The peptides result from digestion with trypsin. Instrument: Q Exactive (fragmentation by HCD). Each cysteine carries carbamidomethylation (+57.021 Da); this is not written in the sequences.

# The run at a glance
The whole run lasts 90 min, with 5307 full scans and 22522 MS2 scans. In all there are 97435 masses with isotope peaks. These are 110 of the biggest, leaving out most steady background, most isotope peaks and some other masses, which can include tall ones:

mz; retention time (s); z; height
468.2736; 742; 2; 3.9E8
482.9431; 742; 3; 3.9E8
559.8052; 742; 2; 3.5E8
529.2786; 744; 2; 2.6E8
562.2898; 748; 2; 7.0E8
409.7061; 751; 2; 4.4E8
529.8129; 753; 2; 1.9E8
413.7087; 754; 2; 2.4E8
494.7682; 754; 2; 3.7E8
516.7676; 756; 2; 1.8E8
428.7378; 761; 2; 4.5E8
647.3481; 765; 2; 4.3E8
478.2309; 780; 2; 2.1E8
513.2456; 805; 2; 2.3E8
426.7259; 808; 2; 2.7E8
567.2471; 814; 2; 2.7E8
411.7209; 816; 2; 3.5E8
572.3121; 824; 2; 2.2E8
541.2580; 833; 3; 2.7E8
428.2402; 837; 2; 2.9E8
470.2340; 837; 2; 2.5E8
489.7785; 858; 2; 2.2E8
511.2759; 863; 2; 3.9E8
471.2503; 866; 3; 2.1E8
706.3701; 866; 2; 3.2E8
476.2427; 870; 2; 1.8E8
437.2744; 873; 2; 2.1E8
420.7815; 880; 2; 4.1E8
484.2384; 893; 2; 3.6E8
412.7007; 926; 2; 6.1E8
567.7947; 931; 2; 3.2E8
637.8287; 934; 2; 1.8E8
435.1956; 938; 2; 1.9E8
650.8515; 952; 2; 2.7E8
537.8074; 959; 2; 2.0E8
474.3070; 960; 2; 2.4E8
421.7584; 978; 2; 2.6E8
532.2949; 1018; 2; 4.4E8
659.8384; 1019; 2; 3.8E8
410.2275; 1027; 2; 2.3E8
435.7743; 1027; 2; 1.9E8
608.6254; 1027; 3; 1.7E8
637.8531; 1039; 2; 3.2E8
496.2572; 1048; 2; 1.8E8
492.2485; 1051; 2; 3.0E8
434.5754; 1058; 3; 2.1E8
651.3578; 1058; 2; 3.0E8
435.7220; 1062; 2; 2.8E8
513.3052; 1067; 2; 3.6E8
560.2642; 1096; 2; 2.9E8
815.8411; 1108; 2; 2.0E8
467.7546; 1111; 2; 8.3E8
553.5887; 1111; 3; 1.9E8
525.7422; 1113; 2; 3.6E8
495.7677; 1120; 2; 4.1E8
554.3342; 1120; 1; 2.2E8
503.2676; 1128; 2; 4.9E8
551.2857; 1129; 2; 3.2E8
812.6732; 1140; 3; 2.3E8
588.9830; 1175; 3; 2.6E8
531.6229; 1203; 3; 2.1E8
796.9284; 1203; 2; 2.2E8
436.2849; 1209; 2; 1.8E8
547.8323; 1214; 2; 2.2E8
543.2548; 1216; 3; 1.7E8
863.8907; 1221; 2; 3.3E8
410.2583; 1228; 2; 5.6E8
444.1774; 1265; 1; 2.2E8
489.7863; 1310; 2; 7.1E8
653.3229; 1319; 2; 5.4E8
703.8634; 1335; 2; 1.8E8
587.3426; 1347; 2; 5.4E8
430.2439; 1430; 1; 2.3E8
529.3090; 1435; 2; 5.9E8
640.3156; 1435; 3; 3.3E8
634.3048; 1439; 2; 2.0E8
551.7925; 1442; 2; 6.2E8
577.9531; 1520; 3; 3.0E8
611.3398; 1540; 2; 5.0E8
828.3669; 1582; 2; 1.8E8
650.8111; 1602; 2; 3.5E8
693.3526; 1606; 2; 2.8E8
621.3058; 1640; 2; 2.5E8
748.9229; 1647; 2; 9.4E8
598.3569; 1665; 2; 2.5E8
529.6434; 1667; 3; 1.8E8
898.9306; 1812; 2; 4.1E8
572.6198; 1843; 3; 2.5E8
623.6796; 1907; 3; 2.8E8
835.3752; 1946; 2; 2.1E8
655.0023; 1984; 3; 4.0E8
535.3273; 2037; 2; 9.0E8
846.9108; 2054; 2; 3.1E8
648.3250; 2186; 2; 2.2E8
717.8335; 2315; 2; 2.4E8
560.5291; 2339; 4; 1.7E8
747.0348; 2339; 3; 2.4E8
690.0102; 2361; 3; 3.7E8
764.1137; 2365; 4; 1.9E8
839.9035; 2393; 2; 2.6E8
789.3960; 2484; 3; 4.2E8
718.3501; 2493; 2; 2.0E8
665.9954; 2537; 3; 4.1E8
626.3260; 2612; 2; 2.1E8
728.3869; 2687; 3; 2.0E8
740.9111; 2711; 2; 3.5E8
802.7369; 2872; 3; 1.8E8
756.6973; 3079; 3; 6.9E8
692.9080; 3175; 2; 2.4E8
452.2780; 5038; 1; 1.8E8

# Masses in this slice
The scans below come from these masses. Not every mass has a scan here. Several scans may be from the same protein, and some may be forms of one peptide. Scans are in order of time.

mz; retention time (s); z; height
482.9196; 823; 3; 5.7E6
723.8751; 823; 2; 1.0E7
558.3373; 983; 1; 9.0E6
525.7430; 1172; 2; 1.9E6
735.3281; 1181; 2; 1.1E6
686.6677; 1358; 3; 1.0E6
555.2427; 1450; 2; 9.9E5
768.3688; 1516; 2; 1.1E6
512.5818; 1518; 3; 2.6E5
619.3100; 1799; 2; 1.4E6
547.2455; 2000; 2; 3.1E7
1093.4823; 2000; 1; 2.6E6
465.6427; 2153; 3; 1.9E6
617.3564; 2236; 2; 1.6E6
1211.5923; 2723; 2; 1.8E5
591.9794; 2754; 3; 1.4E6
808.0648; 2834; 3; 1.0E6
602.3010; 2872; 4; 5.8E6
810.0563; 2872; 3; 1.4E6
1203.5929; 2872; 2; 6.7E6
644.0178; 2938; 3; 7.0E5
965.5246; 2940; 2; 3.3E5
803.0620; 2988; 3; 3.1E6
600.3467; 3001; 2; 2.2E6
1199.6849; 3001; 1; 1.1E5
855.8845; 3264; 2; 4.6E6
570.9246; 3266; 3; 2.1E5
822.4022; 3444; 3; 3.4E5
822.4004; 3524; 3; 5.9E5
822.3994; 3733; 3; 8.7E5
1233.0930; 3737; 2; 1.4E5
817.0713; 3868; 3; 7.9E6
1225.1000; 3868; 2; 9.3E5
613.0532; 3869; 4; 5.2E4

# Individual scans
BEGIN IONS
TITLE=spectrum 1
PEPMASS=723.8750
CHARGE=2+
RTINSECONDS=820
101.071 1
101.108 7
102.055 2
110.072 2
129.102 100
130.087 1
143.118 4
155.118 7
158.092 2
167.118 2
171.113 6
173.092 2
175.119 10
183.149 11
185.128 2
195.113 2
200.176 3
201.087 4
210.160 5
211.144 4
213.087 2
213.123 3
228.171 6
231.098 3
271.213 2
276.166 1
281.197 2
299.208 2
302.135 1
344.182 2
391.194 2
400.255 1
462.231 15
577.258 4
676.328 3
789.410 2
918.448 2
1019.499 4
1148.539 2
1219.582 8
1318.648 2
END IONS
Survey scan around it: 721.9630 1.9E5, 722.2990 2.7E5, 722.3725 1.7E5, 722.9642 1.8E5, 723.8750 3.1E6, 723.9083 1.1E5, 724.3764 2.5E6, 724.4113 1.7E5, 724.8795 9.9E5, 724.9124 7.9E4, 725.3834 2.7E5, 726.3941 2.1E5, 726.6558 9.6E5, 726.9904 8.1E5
Top hit: KVAETELVDASER, 0.99
Annotated peaks:
101.108: a(1)
102.055: immonium E
158.092: y(1)-NH3
175.119: y(1)
200.176: a(2)
210.160: b(2)-H2O
211.144: b(2)-NH3
228.171: b(2)
271.213: a(3)
281.197: b(3)-H2O
299.208: b(3)
302.135: int AET
344.182: int TEL
391.194: y(3)
462.231: y(4)
577.258: y(5)
676.328: y(6)
789.410: y(7)
918.448: y(8)
1019.499: y(9)
1148.539: y(10)
1219.582: y(11)
1318.648: y(12)

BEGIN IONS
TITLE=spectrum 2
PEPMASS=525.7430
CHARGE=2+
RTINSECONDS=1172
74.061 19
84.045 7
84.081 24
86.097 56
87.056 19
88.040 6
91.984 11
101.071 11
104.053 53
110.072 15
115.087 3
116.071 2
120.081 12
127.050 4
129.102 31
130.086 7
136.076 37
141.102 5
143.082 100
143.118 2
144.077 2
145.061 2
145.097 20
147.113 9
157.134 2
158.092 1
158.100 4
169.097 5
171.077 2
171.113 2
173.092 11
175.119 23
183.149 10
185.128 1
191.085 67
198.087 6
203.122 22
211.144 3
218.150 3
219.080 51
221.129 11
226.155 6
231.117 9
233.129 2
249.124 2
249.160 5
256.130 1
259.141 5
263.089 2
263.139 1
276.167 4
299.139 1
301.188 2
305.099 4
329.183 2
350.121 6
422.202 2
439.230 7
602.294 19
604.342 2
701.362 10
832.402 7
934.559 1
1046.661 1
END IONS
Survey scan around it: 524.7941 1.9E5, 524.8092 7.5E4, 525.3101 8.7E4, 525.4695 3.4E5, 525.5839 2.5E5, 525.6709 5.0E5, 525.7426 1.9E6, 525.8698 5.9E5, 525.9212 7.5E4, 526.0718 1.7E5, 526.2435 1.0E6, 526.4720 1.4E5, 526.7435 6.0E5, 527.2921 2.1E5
Top hit: SMMVYYTR, 0.99
Annotated peaks:
74.061: immonium T
104.053: immonium M
136.076: immonium Y
158.092: y(1)-NH3
175.119: y(1)
191.085: a(2)
219.080: b(2)
259.141: y(2)-NH3
276.167: y(2)
350.121: b(3)
422.202: y(3)-NH3
439.230: y(3)
602.294: y(4)
701.362: y(5)
832.402: y(6)

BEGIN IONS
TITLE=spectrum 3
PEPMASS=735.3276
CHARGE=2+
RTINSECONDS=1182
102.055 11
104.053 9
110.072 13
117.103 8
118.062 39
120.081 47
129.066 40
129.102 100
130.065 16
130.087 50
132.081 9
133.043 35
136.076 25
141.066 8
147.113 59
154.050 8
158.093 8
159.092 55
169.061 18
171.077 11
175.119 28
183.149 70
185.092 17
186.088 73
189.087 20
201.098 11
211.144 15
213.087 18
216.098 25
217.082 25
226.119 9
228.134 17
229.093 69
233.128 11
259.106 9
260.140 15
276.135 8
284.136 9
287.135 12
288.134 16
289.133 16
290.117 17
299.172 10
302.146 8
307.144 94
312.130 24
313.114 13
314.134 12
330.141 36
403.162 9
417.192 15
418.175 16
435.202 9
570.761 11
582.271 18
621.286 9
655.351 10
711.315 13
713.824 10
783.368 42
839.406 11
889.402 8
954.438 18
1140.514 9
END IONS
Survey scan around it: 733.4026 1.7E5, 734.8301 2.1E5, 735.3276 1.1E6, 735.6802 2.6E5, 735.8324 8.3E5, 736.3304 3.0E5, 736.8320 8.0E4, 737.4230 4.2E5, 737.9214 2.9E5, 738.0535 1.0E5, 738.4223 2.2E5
Top hit: (carb)-GQTWDKEFQCK, 0.90
Annotated peaks:
102.055: immonium E
120.081: immonium F
129.102: y(1)-H2O
130.087: y(1)-NH3
133.043: immonium C(cam)
147.113: y(1)
159.092: immonium W
201.098: a(2)
229.093: b(2)
260.140: int TW-CO
276.135: int FQ
288.134: int TW
289.133: y(2)-H2O
290.117: y(2)-NH3
302.146: a(3)
307.144: y(2)
312.130: b(3)-H2O
313.114: b(3)-NH3
330.141: b(3)
403.162: int TWD
417.192: y(3)-H2O
418.175: y(3)-NH3
435.202: y(3)
570.761: y(8) 2+
582.271: y(4)
621.286: y(9) 2+
711.315: y(5)
839.406: y(6)
954.438: y(7)
1140.514: y(8)

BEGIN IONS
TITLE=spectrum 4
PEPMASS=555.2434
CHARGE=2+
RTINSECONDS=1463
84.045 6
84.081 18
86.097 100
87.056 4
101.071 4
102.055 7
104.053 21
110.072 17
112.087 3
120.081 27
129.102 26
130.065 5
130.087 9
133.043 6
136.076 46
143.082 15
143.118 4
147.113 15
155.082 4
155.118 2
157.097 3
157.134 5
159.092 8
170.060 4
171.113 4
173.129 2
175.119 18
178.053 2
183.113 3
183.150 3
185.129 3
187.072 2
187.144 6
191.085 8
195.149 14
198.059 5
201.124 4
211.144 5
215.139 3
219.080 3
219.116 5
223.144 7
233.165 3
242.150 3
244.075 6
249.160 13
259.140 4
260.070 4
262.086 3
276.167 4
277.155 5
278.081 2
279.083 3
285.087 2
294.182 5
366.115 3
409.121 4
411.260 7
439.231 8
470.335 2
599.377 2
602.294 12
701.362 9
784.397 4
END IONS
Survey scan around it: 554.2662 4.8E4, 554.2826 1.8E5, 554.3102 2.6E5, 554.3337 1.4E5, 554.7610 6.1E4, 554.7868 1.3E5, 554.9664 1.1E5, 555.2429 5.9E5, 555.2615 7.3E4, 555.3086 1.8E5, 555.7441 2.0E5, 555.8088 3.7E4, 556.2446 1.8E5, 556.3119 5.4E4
Against scan 2, this peptide measures about 59.00 Da heavier. The peaks in common include scan 2's y(1), y(2), y(3), y(4) and y(5). Moved by the same mass: that scan's b(3) to 409.121.
Top hit: (carb)-SMM(ox)VYYTR, 0.65; else (carb)-SM(ox)MVYYTR, 0.10
The fragments leave the site open.
Annotated peaks under the best match:
104.053: immonium M
112.087: immonium R-NH3
136.076: immonium Y
175.119: y(1)
244.075: b(2)-H2O
259.140: y(2)-NH3
262.086: b(2)
276.167: y(2)
409.121: b(3)
439.231: y(3)
602.294: y(4)
701.362: y(5)
784.397: y(6)-CH4SO

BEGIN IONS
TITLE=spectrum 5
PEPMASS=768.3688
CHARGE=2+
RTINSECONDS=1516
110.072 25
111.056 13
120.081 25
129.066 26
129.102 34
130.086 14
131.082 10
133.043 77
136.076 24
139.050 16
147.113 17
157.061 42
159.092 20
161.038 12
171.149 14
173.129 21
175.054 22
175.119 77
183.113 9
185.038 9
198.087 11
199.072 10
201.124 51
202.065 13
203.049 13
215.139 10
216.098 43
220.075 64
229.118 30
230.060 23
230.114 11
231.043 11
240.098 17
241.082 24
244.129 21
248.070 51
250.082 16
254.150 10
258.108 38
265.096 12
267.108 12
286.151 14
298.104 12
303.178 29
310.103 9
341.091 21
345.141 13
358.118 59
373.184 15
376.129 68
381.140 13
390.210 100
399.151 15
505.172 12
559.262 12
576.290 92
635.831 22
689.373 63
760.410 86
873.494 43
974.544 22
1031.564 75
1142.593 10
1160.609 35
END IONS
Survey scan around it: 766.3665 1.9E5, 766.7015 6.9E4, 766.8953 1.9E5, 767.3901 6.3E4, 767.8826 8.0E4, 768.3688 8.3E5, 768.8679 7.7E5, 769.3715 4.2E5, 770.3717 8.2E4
Top hit: CSQEGTLALWSQR, 0.99
Annotated peaks:
133.043: a(1)
159.092: immonium W
175.119: y(1)
198.087: int SQ-H2O
215.139: int TL
216.098: int SQ
220.075: a(2)
230.060: b(2)-H2O
230.114: int QE-CO
240.098: int QE-H2O
248.070: b(2)
258.108: int QE
286.151: y(2)-NH3
303.178: y(2)
345.141: int SQE
358.118: b(3)-H2O
373.184: y(3)-NH3
376.129: b(3)
390.210: y(3)
505.172: b(4)
559.262: y(4)-NH3
576.290: y(4)
635.831: y(11)-H2O 2+
689.373: y(5)
760.410: y(6)
873.494: y(7)
974.544: y(8)
1031.564: y(9)
1142.593: y(10)-H2O
1160.609: y(10)

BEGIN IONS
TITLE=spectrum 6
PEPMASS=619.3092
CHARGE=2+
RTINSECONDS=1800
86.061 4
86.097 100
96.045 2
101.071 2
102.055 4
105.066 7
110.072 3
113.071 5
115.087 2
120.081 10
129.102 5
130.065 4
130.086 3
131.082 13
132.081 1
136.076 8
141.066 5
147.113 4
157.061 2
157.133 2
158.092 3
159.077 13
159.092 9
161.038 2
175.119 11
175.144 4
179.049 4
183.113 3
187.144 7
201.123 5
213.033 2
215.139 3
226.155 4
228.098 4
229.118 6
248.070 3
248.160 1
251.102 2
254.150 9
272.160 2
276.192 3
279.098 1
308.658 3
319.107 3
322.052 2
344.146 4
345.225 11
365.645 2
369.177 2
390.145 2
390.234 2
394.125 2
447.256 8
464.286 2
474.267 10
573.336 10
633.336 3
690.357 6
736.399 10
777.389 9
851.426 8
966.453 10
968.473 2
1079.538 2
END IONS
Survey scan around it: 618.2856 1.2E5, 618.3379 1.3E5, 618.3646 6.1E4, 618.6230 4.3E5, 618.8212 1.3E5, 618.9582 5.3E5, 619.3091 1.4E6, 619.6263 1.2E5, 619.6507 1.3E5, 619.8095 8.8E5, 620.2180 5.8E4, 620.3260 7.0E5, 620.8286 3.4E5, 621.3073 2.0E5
Top hit: GTLDDYVEGLR, 0.99
Annotated peaks:
86.097: immonium L/I
102.055: immonium E
131.082: a(2)
136.076: immonium Y
141.066: b(2)-H2O
158.092: y(1)-NH3
159.077: b(2)
175.119: y(1)
187.144: int TL-CO
201.123: int LD-CO
215.139: int TL
229.118: int LD
251.102: int DY-CO
254.150: b(3)-H2O
272.160: b(3)
279.098: int DY
344.146: int LDD
345.225: y(3)
369.177: b(4)-H2O
394.125: int DDY
474.267: y(4)
573.336: y(5)
736.399: y(6)
851.426: y(7)
966.453: y(8)
1079.538: y(9)

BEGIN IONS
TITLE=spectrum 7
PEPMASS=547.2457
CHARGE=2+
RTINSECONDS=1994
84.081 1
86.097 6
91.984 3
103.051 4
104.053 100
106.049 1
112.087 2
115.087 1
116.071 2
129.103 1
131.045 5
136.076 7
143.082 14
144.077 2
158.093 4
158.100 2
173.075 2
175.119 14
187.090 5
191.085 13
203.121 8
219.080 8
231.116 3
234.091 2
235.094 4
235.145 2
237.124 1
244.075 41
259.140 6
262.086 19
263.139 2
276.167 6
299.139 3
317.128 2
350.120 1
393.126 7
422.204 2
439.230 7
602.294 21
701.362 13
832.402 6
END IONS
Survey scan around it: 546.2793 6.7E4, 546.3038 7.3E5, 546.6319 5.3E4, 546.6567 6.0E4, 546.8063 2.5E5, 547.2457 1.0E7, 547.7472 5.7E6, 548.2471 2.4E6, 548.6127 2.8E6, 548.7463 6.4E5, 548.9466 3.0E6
Compared with scan 2, this peptide measures about 43.01 Da heavier. Shared peaks include scan 2's y(1), y(2), y(3), y(4), y(5) and y(6). Shifted by that mass: scan 2's b(2) to 262.086, b(3) to 393.126.
Top hit: (carb)-SMMVYYTR, 0.90
Annotated peaks:
103.051: a(1)
104.053: immonium M
112.087: immonium R-NH3
131.045: b(1)
136.076: immonium Y
158.093: y(1)-NH3
175.119: y(1)
203.121: int MV-CO
231.116: int MV
234.091: a(2)
235.145: int VY-CO
244.075: b(2)-H2O
259.140: y(2)-NH3
262.086: b(2)
263.139: int VY
276.167: y(2)
393.126: b(3)
422.204: y(3)-NH3
439.230: y(3)
602.294: y(4)
701.362: y(5)
832.402: y(6)

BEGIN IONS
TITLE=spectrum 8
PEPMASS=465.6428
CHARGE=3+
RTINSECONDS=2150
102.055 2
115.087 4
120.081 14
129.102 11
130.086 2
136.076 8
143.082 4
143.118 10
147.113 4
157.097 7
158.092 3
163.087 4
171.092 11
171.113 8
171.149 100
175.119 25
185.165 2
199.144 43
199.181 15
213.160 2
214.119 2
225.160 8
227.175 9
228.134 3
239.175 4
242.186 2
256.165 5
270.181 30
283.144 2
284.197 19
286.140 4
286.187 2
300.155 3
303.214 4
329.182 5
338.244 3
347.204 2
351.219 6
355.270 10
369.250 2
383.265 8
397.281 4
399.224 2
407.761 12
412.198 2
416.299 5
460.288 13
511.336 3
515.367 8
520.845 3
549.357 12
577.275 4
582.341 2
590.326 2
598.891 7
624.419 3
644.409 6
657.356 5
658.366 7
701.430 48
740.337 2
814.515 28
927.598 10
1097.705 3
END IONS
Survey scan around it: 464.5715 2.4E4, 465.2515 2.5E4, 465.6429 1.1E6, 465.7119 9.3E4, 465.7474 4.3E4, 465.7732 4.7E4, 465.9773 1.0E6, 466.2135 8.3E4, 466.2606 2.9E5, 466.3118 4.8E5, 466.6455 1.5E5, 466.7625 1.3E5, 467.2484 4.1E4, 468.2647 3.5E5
Top hit: RVVVGLLLGEVIK, 0.45; else LLAAVAVSLPILSK, 0.05
Another sequence also explains some of the peaks.
Source protein: Trigger factor (tig, A0A191W2Z4), if the peptide is right
Annotated peaks under the best match:
102.055: immonium E
120.081: b(2)-NH3 2+
129.102: y(1)-H2O
130.086: y(1)-NH3
147.113: y(1)
242.186: y(2)-H2O
511.336: b(5)
624.419: b(6)

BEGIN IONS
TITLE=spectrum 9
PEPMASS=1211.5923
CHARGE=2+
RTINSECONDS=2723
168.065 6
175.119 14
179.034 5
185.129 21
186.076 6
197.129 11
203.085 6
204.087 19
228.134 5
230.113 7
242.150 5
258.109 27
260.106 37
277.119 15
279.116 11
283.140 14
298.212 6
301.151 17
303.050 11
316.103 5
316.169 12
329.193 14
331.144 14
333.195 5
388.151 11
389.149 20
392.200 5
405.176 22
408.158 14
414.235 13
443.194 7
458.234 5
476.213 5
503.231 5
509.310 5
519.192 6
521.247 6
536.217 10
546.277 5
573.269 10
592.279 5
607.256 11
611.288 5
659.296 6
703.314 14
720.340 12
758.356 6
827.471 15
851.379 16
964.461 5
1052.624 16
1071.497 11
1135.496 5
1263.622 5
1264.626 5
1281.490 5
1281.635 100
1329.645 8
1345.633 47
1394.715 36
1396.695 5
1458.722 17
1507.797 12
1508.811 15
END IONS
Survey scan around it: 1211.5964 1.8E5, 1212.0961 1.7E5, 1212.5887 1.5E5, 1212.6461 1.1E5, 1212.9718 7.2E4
Top hit: LAMQEFMILPIGASNFHEAM(ox)R, 0.99
Annotated peaks:
175.119: y(1)
185.129: b(2)
242.150: int IGA
316.169: b(3)
329.193: y(3)-CH4SO
331.144: int AMQ
389.149: int MQE
392.200: int FMI
405.176: int QEF
408.158: int EFM
458.234: y(4)-CH4SO
521.247: int EFMI
536.217: int MQEF
573.269: b(5)
659.296: y(5)
703.314: b(6)-NH3
720.340: b(6)
851.379: b(7)
964.461: b(8)
1071.497: y(10)-CH4SO
1135.496: y(10)
1281.635: y(12)-CH4SO
1345.633: y(12)
1394.715: y(13)-CH4SO
1458.722: y(13)
1507.797: y(14)-CH4SO
1508.811: y(14)-CH4SO 13C

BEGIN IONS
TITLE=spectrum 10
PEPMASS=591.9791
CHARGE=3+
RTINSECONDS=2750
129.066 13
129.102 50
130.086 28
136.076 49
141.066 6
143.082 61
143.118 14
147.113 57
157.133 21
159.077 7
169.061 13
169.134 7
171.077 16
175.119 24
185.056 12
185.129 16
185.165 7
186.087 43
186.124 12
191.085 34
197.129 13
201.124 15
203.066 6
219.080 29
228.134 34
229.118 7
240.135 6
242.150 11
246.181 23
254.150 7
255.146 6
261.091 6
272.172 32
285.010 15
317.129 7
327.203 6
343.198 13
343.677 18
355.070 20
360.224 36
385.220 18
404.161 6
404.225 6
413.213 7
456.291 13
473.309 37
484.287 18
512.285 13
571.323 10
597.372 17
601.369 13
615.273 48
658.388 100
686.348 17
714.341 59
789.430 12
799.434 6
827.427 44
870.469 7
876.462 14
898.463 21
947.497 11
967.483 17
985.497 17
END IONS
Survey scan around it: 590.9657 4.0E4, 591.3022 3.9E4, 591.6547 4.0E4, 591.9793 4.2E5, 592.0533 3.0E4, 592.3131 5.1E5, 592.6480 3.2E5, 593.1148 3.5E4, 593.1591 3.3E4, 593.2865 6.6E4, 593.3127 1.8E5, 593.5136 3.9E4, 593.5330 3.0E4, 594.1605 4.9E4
Top hit: DDLRDVLASMGQLNVK, 0.99
Annotated peaks:
129.102: y(1)-H2O
130.086: y(1)-NH3
141.066: int AS-H2O
147.113: y(1)
157.133: int LA-CO
159.077: int AS
185.129: int LA
186.087: int GQ
191.085: int SM-CO
201.124: int DL-CO
203.066: a(2)
219.080: int SM
228.134: int LN
229.118: int DL
242.150: int QL
246.181: y(2)
317.129: int MGQ
327.203: int LNV
343.198: y(3)-NH3
360.224: y(3)
385.220: int DLR
404.161: int SMGQ
413.213: int GQLN
473.309: y(4)
484.287: int LRDV
571.323: y(11)-H2O 2+
601.369: y(5)
615.273: b(5)
658.388: y(6)
686.348: a(6)
714.341: b(6)
789.430: y(7)
799.434: a(7)
827.427: b(7)
870.469: a(8)
876.462: y(8)
898.463: b(8)
947.497: y(9)
967.483: b(9)-H2O
985.497: b(9)

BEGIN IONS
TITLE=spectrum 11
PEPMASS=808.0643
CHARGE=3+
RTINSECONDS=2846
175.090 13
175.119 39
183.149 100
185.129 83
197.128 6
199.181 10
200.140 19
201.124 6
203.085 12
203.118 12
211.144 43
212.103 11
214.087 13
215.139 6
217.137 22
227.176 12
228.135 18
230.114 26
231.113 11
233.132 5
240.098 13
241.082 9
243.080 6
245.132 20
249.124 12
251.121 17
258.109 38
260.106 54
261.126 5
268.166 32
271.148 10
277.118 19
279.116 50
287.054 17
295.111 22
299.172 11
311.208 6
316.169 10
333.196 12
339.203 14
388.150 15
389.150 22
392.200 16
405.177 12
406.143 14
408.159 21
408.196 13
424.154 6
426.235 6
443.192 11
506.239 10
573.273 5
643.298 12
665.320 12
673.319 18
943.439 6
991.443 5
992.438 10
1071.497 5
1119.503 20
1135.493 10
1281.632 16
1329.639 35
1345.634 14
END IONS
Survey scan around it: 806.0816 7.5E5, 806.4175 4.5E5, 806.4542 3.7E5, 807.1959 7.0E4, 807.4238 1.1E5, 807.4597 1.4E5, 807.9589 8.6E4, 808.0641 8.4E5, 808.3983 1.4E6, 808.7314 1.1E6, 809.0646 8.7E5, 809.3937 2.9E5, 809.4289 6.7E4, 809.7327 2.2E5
The same neutral mass as scan 9, at another charge, but 2 min later. A modification may sit on another residue here, which would move the fragments between the two sites. The peaks in common include scan 9's b(2), b(3), b(5) and y(1).
Top hit: LAMQEFM(ox)ILPIGASNFHEAMR, 0.90
Annotated peaks:
175.119: y(1)
185.129: b(2)
316.169: b(3)
506.239: y(4)
573.273: b(5)
643.298: y(5)
665.320: y(12) 2+
991.443: y(8)
1119.503: y(10)
1329.639: y(12)

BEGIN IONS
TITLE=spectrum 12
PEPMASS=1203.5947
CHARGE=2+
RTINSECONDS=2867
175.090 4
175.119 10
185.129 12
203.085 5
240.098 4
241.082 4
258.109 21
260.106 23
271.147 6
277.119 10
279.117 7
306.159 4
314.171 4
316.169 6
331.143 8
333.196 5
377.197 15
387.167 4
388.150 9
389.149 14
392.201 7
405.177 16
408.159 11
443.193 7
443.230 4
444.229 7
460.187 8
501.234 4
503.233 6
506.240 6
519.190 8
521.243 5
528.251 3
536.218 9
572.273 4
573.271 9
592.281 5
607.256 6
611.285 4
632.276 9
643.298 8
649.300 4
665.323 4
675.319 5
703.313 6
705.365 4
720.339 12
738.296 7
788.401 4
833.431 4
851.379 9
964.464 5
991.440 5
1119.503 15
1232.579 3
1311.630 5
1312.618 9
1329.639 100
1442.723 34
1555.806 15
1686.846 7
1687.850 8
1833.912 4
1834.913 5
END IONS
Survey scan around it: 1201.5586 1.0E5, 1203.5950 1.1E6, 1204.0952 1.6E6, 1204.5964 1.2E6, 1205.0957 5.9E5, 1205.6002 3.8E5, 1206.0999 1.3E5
Against scan 9, the neutral mass is about 16.00 Da lighter. Shared peaks include that scan's b(2), b(3), b(5), b(6), b(7), b(8) and y(1). Shifted by that mass: scan 9's y(5) to 643.298, y(10) to 1119.503, y(12) to 1329.639, y(13) to 1442.723.
Top hit: LAMQEFMILPIGASNFHEAMR, 0.99
Annotated peaks:
175.090: int AM-CO
175.119: y(1)
185.129: b(2)
203.085: int AM
240.098: int QE-H2O
258.109: int QE
260.106: int MQ
277.119: int EF
279.117: int FM
306.159: y(2)
316.169: b(3)
331.143: int AMQ
377.197: y(3)
387.167: int QEF-H2O
389.149: int MQE
392.201: int FMI
405.177: int QEF
408.159: int EFM
444.229: b(4)
460.187: int AMQE
506.240: y(4)
521.243: int EFMI
536.218: int MQEF
573.271: b(5)
643.298: y(5)
665.323: y(12) 2+
703.313: b(6)-NH3
720.339: b(6)
851.379: b(7)
964.464: b(8)
991.440: y(8)
1119.503: y(10)
1232.579: y(11)
1311.630: y(12)-H2O
1312.618: y(12)-NH3
1329.639: y(12)
1442.723: y(13)
1555.806: y(14)
1686.846: y(15)
1687.850: y(15) 13C
1833.912: y(16)
1834.913: y(16) 13C

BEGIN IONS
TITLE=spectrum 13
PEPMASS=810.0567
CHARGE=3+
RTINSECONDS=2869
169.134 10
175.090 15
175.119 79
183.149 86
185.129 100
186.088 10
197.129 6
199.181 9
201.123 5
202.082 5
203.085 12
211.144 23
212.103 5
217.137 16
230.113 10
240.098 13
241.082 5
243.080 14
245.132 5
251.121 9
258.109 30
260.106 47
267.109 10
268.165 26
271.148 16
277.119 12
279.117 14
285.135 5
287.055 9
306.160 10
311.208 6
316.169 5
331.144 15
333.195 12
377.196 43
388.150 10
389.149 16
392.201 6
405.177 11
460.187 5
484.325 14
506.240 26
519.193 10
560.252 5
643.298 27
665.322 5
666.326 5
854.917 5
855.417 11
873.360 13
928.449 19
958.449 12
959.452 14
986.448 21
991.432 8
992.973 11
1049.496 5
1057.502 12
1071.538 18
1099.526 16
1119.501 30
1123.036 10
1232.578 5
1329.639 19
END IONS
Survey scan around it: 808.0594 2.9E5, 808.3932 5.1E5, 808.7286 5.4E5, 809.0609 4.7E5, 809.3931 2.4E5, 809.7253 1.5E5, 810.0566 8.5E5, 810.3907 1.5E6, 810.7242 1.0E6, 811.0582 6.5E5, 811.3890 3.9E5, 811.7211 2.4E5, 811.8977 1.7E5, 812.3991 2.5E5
Top hit: no peptide assigned

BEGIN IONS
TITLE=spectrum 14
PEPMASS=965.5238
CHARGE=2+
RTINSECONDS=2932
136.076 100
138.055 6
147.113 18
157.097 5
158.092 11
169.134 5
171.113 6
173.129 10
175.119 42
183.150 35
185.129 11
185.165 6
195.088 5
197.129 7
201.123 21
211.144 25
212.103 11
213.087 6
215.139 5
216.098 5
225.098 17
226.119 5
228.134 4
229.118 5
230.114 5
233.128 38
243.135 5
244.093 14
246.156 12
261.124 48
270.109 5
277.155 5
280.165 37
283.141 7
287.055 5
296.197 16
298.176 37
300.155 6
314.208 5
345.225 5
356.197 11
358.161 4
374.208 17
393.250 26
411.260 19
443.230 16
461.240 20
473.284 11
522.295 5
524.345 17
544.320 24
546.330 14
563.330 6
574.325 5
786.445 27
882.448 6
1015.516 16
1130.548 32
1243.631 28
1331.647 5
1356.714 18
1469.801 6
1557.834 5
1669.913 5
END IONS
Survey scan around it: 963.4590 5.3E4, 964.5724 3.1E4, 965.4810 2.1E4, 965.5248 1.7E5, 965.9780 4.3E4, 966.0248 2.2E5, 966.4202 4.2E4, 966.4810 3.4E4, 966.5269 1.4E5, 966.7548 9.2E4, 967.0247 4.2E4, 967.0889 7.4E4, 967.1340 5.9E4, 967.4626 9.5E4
Top hit: YPLSLLIDNDLEAQVAR, 0.99
Annotated peaks:
136.076: immonium Y
158.092: y(1)-NH3
171.113: int VA
173.129: int LS-CO
175.119: y(1)
183.150: int PL-CO
201.123: int LS
211.144: int PL
215.139: int LE-CO
228.134: int QV
229.118: int ID
233.128: a(2)
243.135: int LE
246.156: y(2)
261.124: b(2)
280.165: int PLS-H2O
296.197: int LSL-H2O
298.176: int PLS
314.208: int LSL
345.225: y(3)
356.197: b(3)-H2O
358.161: int DLE
374.208: b(3)
411.260: int PLSL
443.230: b(4)-H2O
461.240: b(4)
473.284: y(4)
524.345: int PLSLL
544.320: y(5)
546.330: a(5)
574.325: b(5)
786.445: y(7)
1015.516: y(9)
1130.548: y(10)
1243.631: y(11)
1356.714: y(12)
1469.801: y(13)
1669.913: y(15)

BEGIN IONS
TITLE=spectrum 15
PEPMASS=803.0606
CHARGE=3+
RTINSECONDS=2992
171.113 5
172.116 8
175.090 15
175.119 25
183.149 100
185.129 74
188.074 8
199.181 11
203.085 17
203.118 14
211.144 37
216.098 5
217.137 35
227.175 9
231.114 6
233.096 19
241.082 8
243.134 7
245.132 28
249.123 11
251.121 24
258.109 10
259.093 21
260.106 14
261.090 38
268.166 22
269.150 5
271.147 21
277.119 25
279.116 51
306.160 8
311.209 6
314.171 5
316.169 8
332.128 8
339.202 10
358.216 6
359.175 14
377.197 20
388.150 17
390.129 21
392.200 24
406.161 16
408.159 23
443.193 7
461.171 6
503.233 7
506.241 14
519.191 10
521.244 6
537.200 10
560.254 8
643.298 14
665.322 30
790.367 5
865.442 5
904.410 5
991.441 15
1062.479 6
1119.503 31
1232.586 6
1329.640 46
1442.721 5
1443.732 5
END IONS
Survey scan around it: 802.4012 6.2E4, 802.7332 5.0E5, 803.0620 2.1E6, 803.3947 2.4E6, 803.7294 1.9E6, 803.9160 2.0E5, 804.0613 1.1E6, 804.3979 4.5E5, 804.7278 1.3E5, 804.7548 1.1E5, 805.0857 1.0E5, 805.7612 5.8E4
Relative to scan 12, the neutral mass is about 0.99 Da heavier. Shared peaks include that scan's y(4), y(5), y(8), y(10), y(11), y(12), y(12) 2+ and y(13).
Top hit: LAMQ(deam)EFMILPIGASNFHEAMR, 0.75; else LAMQEFMILPIGASNFHEAMR via the M+1 peak, 0.15
The extra dalton could be deamidation or an isotope peak.
Annotated peaks under the best match:
175.119: y(1)
185.129: b(2)
216.098: int GAS
268.166: int PIG
306.160: y(2)
316.169: b(3)
332.128: int AMQ(deam)
339.202: int PIGA
358.216: int MIL
377.197: y(3)
388.150: int Q(deam)EF-H2O
392.200: int FMI
406.161: int Q(deam)EF
408.159: int EFM
461.171: int AMQ(deam)E
506.241: y(4)
521.244: int EFMI
537.200: int MQ(deam)EF
560.254: y(10) 2+
643.298: y(5)
665.322: y(12) 2+
790.367: y(6)
904.410: y(7)
991.441: y(8)
1062.479: y(9)
1119.503: y(10)
1232.586: y(11)
1329.640: y(12)
1442.721: y(13)
1443.732: y(13) 13C

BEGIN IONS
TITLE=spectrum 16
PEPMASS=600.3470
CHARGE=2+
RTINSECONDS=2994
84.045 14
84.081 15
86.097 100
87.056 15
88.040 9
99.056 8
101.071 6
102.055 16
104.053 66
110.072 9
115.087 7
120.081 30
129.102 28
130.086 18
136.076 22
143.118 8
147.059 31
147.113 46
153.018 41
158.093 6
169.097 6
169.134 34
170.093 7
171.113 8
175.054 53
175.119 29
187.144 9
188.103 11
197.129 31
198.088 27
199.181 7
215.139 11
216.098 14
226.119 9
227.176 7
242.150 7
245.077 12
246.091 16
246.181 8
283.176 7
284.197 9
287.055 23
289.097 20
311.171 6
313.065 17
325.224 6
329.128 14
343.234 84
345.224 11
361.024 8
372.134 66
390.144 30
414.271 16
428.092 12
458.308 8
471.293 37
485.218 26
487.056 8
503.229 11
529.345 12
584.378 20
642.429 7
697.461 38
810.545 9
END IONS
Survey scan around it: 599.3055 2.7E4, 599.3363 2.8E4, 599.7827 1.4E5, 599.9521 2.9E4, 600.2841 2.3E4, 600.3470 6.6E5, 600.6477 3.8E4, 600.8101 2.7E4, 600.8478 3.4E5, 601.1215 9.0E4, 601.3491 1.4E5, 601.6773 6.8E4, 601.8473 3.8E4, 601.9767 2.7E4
Top hit: (carb)-MNTILLGAPVK, 0.90
Annotated peaks:
84.081: immonium K-NH3
86.097: immonium L/I
87.056: immonium N
104.053: immonium M
129.102: y(1)-H2O
130.086: y(1)-NH3
143.118: int LG-CO
147.059: a(1)
147.113: y(1)
169.097: int AP
169.134: int PV-CO
171.113: int LG
175.054: b(1)
187.144: int TI-CO
188.103: int NT-CO
197.129: int PV
198.088: int NT-H2O
199.181: int IL-CO
215.139: int TI
216.098: int NT
226.119: int GAP
227.176: int IL
242.150: int LGA
246.181: y(2)
284.197: int LLG
289.097: b(2)
325.224: y(3)-H2O
343.234: y(3)
372.134: b(3)-H2O
390.144: b(3)
414.271: y(4)
471.293: y(5)
485.218: b(4)-H2O
503.229: b(4)
584.378: y(6)
697.461: y(7)
810.545: y(8)

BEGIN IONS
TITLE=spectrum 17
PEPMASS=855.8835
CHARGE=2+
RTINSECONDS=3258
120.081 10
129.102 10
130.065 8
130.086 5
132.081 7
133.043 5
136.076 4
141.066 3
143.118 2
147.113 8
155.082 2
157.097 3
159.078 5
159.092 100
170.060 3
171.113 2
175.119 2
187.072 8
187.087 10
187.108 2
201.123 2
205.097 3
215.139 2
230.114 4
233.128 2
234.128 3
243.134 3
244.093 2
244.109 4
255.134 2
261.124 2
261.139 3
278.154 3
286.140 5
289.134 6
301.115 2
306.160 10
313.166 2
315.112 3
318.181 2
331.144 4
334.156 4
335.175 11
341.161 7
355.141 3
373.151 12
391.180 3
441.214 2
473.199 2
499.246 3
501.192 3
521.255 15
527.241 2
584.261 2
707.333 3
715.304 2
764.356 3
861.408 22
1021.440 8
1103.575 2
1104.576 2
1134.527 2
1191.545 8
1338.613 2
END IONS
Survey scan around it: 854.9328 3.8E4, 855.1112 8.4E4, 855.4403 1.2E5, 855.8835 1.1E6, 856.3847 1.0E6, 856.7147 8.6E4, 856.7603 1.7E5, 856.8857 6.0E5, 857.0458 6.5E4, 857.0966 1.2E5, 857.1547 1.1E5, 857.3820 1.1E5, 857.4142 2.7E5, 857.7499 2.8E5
Top hit: GEWFGLCPGWWGMK, 0.99
Annotated peaks:
120.081: immonium F
129.102: y(1)-H2O
130.086: y(1)-NH3
133.043: immonium C(cam)
143.118: int GL-CO
147.113: y(1)
155.082: int PG
159.078: a(2)
159.092: immonium W
171.113: int GL
187.072: b(2)
205.097: int FG
244.109: int GW
261.124: y(2)-NH3
278.154: y(2)
306.160: int WF-CO
315.112: int CPG
318.181: int FGL
331.144: int GLC
334.156: int WF
335.175: y(3)
341.161: int PGW
355.141: b(3)-H2O
373.151: b(3)
391.180: int WFG
501.192: int CPGW
521.255: y(4)
527.241: int PGWW
584.261: int PGWWG
707.333: y(5)
715.304: int PGWWGM
764.356: y(6)
861.408: y(7)
1021.440: y(8)
1134.527: y(9)
1191.545: y(10)
1338.613: y(11)

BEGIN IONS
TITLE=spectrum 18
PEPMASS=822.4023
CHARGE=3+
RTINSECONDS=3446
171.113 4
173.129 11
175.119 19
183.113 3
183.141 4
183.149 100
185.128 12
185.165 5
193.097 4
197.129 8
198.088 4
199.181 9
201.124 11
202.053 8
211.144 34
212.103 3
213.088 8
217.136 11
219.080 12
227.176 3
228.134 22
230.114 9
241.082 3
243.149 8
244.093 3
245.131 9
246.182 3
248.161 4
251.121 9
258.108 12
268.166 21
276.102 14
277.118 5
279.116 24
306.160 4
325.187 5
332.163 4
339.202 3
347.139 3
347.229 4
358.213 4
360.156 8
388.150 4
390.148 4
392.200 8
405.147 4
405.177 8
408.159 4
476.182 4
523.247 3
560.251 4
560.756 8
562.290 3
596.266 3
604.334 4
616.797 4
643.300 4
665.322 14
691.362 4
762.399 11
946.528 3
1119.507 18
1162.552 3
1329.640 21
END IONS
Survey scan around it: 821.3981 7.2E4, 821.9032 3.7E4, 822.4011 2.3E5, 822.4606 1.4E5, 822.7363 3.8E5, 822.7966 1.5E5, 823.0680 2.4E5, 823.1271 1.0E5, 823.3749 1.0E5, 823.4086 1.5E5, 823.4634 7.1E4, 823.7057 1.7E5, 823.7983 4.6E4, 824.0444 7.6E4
Top hit: (carb)-LAMQEFM(ox)ILPIGASNFHEAMR, 0.20; else (carb)-LAM(ox)QEFMILPIGASNFHEAMR, 0.10
The fragments leave the site open.
Annotated peaks under the best match:
175.119: y(1)
228.134: b(2)
306.160: y(2)
560.251: y(10) 2+
616.797: y(11) 2+
643.300: y(5)
665.322: y(12) 2+
1119.507: y(10)
1329.640: y(12)

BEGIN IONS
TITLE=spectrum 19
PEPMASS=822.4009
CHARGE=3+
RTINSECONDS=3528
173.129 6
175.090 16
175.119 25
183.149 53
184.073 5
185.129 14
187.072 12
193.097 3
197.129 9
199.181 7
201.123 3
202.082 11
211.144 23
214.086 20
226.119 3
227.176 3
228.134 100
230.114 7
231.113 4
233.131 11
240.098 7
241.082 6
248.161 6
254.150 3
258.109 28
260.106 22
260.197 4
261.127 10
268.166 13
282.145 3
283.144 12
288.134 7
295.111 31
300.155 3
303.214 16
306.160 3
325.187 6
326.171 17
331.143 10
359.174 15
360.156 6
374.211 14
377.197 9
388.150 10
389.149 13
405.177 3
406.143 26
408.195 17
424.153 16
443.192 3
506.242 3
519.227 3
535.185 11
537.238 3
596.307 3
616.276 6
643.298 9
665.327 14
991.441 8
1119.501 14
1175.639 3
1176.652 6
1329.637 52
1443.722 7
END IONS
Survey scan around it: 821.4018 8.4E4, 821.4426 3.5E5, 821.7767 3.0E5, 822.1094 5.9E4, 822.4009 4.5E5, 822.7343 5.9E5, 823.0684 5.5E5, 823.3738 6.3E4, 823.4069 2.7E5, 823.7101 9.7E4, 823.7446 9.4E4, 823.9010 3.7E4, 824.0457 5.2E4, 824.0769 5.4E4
Relative to scan 11, this peptide measures about 43.01 Da heavier. Recurring here: that scan's y(1), y(4), y(5), y(8), y(10), y(12) and y(12) 2+. Moved by the same mass: that scan's b(2) to 228.134, b(3) to 359.174, b(5) to 616.276.
Top hit: (carb)-LAMQEFM(ox)ILPIGASNFHEAMR, 0.85
Annotated peaks:
175.119: y(1)
228.134: b(2)
268.166: int PIG
306.160: y(2)
331.143: int AMQ
359.174: b(3)
374.211: int M(ox)IL
377.197: y(3)
389.149: int MQE
405.177: int QEF
406.143: int EFM(ox)-H2O
408.195: int FM(ox)I
424.153: int EFM(ox)
506.242: y(4)
537.238: int EFM(ox)I
616.276: b(5)
643.298: y(5)
665.327: y(12) 2+
991.441: y(8)
1119.501: y(10)
1329.637: y(12)

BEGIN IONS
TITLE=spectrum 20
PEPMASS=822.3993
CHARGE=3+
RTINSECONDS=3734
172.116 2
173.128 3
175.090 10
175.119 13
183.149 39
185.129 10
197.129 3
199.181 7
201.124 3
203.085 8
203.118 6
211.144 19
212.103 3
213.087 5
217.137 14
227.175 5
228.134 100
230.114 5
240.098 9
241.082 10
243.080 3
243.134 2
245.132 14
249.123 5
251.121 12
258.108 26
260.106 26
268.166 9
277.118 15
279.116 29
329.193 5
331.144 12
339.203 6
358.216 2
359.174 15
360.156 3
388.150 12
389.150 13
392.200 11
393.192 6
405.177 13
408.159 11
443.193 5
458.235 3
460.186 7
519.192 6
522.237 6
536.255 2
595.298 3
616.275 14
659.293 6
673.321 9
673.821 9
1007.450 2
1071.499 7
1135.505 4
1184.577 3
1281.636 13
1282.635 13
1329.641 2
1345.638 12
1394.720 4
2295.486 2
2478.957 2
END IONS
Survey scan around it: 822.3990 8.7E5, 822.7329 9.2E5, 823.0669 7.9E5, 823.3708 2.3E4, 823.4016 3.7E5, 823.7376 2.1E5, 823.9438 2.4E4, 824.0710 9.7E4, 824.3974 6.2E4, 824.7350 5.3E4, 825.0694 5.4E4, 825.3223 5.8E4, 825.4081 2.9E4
The same precursor as scan 19, but 3 min later. A modification may sit on another residue here, which would move the fragments between the two sites. Recurring here: scan 19's b(2), b(3), b(5) and y(1).
Top hit: (carb)-LAMQEFMILPIGASNFHEAM(ox)R, 0.90
Annotated peaks:
175.119: y(1)
228.134: b(2)
268.166: int PIG
329.193: y(3)-CH4SO
331.144: int AMQ
339.203: int PIGA
358.216: int MIL
359.174: b(3)
389.150: int MQE
392.200: int FMI
393.192: y(3)
405.177: int QEF
408.159: int EFM
458.235: y(4)-CH4SO
460.186: int AMQE
522.237: y(4)
595.298: y(5)-CH4SO
616.275: b(5)
659.293: y(5)
673.321: y(12) 2+
673.821: y(12) 2+ 13C
1071.499: y(10)-CH4SO
1135.505: y(10)
1184.577: y(11)-CH4SO
1281.636: y(12)-CH4SO
1282.635: y(12)-CH4SO 13C
1345.638: y(12)
1394.720: y(13)-CH4SO

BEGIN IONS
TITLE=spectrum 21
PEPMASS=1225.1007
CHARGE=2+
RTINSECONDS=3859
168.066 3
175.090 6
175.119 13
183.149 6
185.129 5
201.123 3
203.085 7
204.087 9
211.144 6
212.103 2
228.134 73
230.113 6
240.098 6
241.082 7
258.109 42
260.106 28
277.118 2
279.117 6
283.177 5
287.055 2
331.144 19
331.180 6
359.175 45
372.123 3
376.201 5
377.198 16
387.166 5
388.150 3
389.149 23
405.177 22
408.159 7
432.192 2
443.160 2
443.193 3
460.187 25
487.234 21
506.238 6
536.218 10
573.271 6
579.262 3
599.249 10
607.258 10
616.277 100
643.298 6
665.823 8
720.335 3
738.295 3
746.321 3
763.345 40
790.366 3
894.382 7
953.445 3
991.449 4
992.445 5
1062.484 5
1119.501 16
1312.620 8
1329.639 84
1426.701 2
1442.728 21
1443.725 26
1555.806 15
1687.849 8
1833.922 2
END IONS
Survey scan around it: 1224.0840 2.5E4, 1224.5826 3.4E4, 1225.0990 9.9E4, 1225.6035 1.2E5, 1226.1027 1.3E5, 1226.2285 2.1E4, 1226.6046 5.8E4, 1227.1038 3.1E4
Against scan 20, this peptide measures about 15.99 Da lighter. Recurring here: that scan's b(2), b(3), b(5) and y(1). Moved by the same mass: scan 20's y(3) to 377.198, y(4) to 506.238, y(5) to 643.298, y(10) to 1119.501, y(12) to 1329.639.
Top hit: (carb)-LAMQEFMILPIGASNFHEAMR, 0.90
Annotated peaks:
175.090: int AM-CO
175.119: y(1)
183.149: int LP-CO
203.085: int AM
211.144: int LP
228.134: b(2)
230.113: int QE-CO
240.098: int QE-H2O
258.109: int QE
260.106: int MQ
277.118: int EF
279.117: int FM
331.144: int AMQ
331.180: a(3)
359.175: b(3)
377.198: y(3)
387.166: int QEF-H2O
389.149: int MQE
405.177: int QEF
408.159: int EFM
460.187: int AMQE
487.234: b(4)
506.238: y(4)
536.218: int MQEF
599.249: b(5)-NH3
616.277: b(5)
643.298: y(5)
746.321: b(6)-NH3
763.345: b(6)
790.366: y(6)
894.382: b(7)
991.449: y(8)
992.445: y(8) 13C
1062.484: y(9)
1119.501: y(10)
1312.620: y(12)-NH3
1329.639: y(12)
1442.728: y(13)
1443.725: y(13) 13C
1555.806: y(14)
1833.922: y(16)

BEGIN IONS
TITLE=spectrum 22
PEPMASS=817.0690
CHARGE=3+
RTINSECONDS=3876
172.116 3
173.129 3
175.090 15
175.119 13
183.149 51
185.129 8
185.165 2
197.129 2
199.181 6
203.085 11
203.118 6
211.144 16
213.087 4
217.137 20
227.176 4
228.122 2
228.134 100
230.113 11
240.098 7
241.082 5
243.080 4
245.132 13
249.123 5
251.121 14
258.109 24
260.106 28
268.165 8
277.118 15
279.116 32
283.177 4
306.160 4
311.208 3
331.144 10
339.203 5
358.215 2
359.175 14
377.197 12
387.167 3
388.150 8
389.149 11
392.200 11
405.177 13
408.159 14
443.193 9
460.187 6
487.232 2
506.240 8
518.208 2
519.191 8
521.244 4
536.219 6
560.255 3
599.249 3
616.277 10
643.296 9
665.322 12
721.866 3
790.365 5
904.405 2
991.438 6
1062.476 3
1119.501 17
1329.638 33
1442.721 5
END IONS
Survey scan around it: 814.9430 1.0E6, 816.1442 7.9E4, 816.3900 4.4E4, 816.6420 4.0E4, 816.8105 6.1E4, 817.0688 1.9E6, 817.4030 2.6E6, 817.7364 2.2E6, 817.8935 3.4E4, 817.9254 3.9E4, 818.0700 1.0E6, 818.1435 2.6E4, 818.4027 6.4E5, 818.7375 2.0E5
The same neutral mass as scan 21, at another charge and at about the same time. Shared peaks include that scan's y(4), y(5), y(6), y(8), y(9), y(10), y(12) and y(13).
Top hit: (carb)-LAMQEFMILPIGASNFHEAMR, 0.85
Annotated peaks:
175.119: y(1)
228.134: b(2)
268.165: int PIG
306.160: y(2)
331.144: int AMQ
339.203: int PIGA
358.215: int MIL
359.175: b(3)
377.197: y(3)
387.167: int QEF-H2O
389.149: int MQE
392.200: int FMI
405.177: int QEF
408.159: int EFM
460.187: int AMQE
487.232: b(4)
506.240: y(4)
521.244: int EFMI
536.219: int MQEF
560.255: y(10) 2+
599.249: b(5)-NH3
616.277: b(5)
643.296: y(5)
665.322: y(12) 2+
721.866: y(13) 2+
790.365: y(6)
904.405: y(7)
991.438: y(8)
1062.476: y(9)
1119.501: y(10)
1329.638: y(12)
1442.721: y(13)

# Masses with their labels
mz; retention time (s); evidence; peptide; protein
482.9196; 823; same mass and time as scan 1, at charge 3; KVAETELVDASER; -
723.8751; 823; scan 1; KVAETELVDASER; -
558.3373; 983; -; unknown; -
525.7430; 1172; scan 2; SMMVYYTR; -
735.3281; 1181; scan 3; (carb)-GQTWDKEFQCK; -
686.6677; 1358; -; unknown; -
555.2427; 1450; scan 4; (carb)-SMM(ox)VYYTR (uncertain); -
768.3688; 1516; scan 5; CSQEGTLALWSQR; -
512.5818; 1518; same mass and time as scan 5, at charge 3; CSQEGTLALWSQR; -
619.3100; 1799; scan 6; GTLDDYVEGLR; -
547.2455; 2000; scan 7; (carb)-SMMVYYTR; -
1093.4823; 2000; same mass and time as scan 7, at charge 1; (carb)-SMMVYYTR; -
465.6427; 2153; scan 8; RVVVGLLLGEVIK (only a guess); tig, if the peptide is right
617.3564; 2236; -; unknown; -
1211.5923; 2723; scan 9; LAMQEFMILPIGASNFHEAM(ox)R; -
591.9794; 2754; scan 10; DDLRDVLASMGQLNVK; -
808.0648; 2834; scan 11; LAMQEFM(ox)ILPIGASNFHEAMR; -
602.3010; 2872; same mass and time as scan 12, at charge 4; LAMQEFMILPIGASNFHEAMR; -
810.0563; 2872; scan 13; unknown; -
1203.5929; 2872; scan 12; LAMQEFMILPIGASNFHEAMR; -
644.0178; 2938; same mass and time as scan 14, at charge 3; YPLSLLIDNDLEAQVAR; -
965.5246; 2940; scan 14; YPLSLLIDNDLEAQVAR; -
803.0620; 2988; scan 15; LAMQ(deam)EFMILPIGASNFHEAMR (uncertain); -
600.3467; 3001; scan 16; (carb)-MNTILLGAPVK; -
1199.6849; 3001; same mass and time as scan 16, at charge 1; (carb)-MNTILLGAPVK; -
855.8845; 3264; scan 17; GEWFGLCPGWWGMK; -
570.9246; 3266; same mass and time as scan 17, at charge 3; GEWFGLCPGWWGMK; -
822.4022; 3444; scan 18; (carb)-LAMQEFM(ox)ILPIGASNFHEAMR (only a guess); -
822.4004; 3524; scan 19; (carb)-LAMQEFM(ox)ILPIGASNFHEAMR; -
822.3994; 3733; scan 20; (carb)-LAMQEFMILPIGASNFHEAM(ox)R; -
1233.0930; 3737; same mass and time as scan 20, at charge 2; (carb)-LAMQEFMILPIGASNFHEAM(ox)R; -
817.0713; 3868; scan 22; (carb)-LAMQEFMILPIGASNFHEAMR; -
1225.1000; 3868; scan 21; (carb)-LAMQEFMILPIGASNFHEAMR; -
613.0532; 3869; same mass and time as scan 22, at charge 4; (carb)-LAMQEFMILPIGASNFHEAMR; -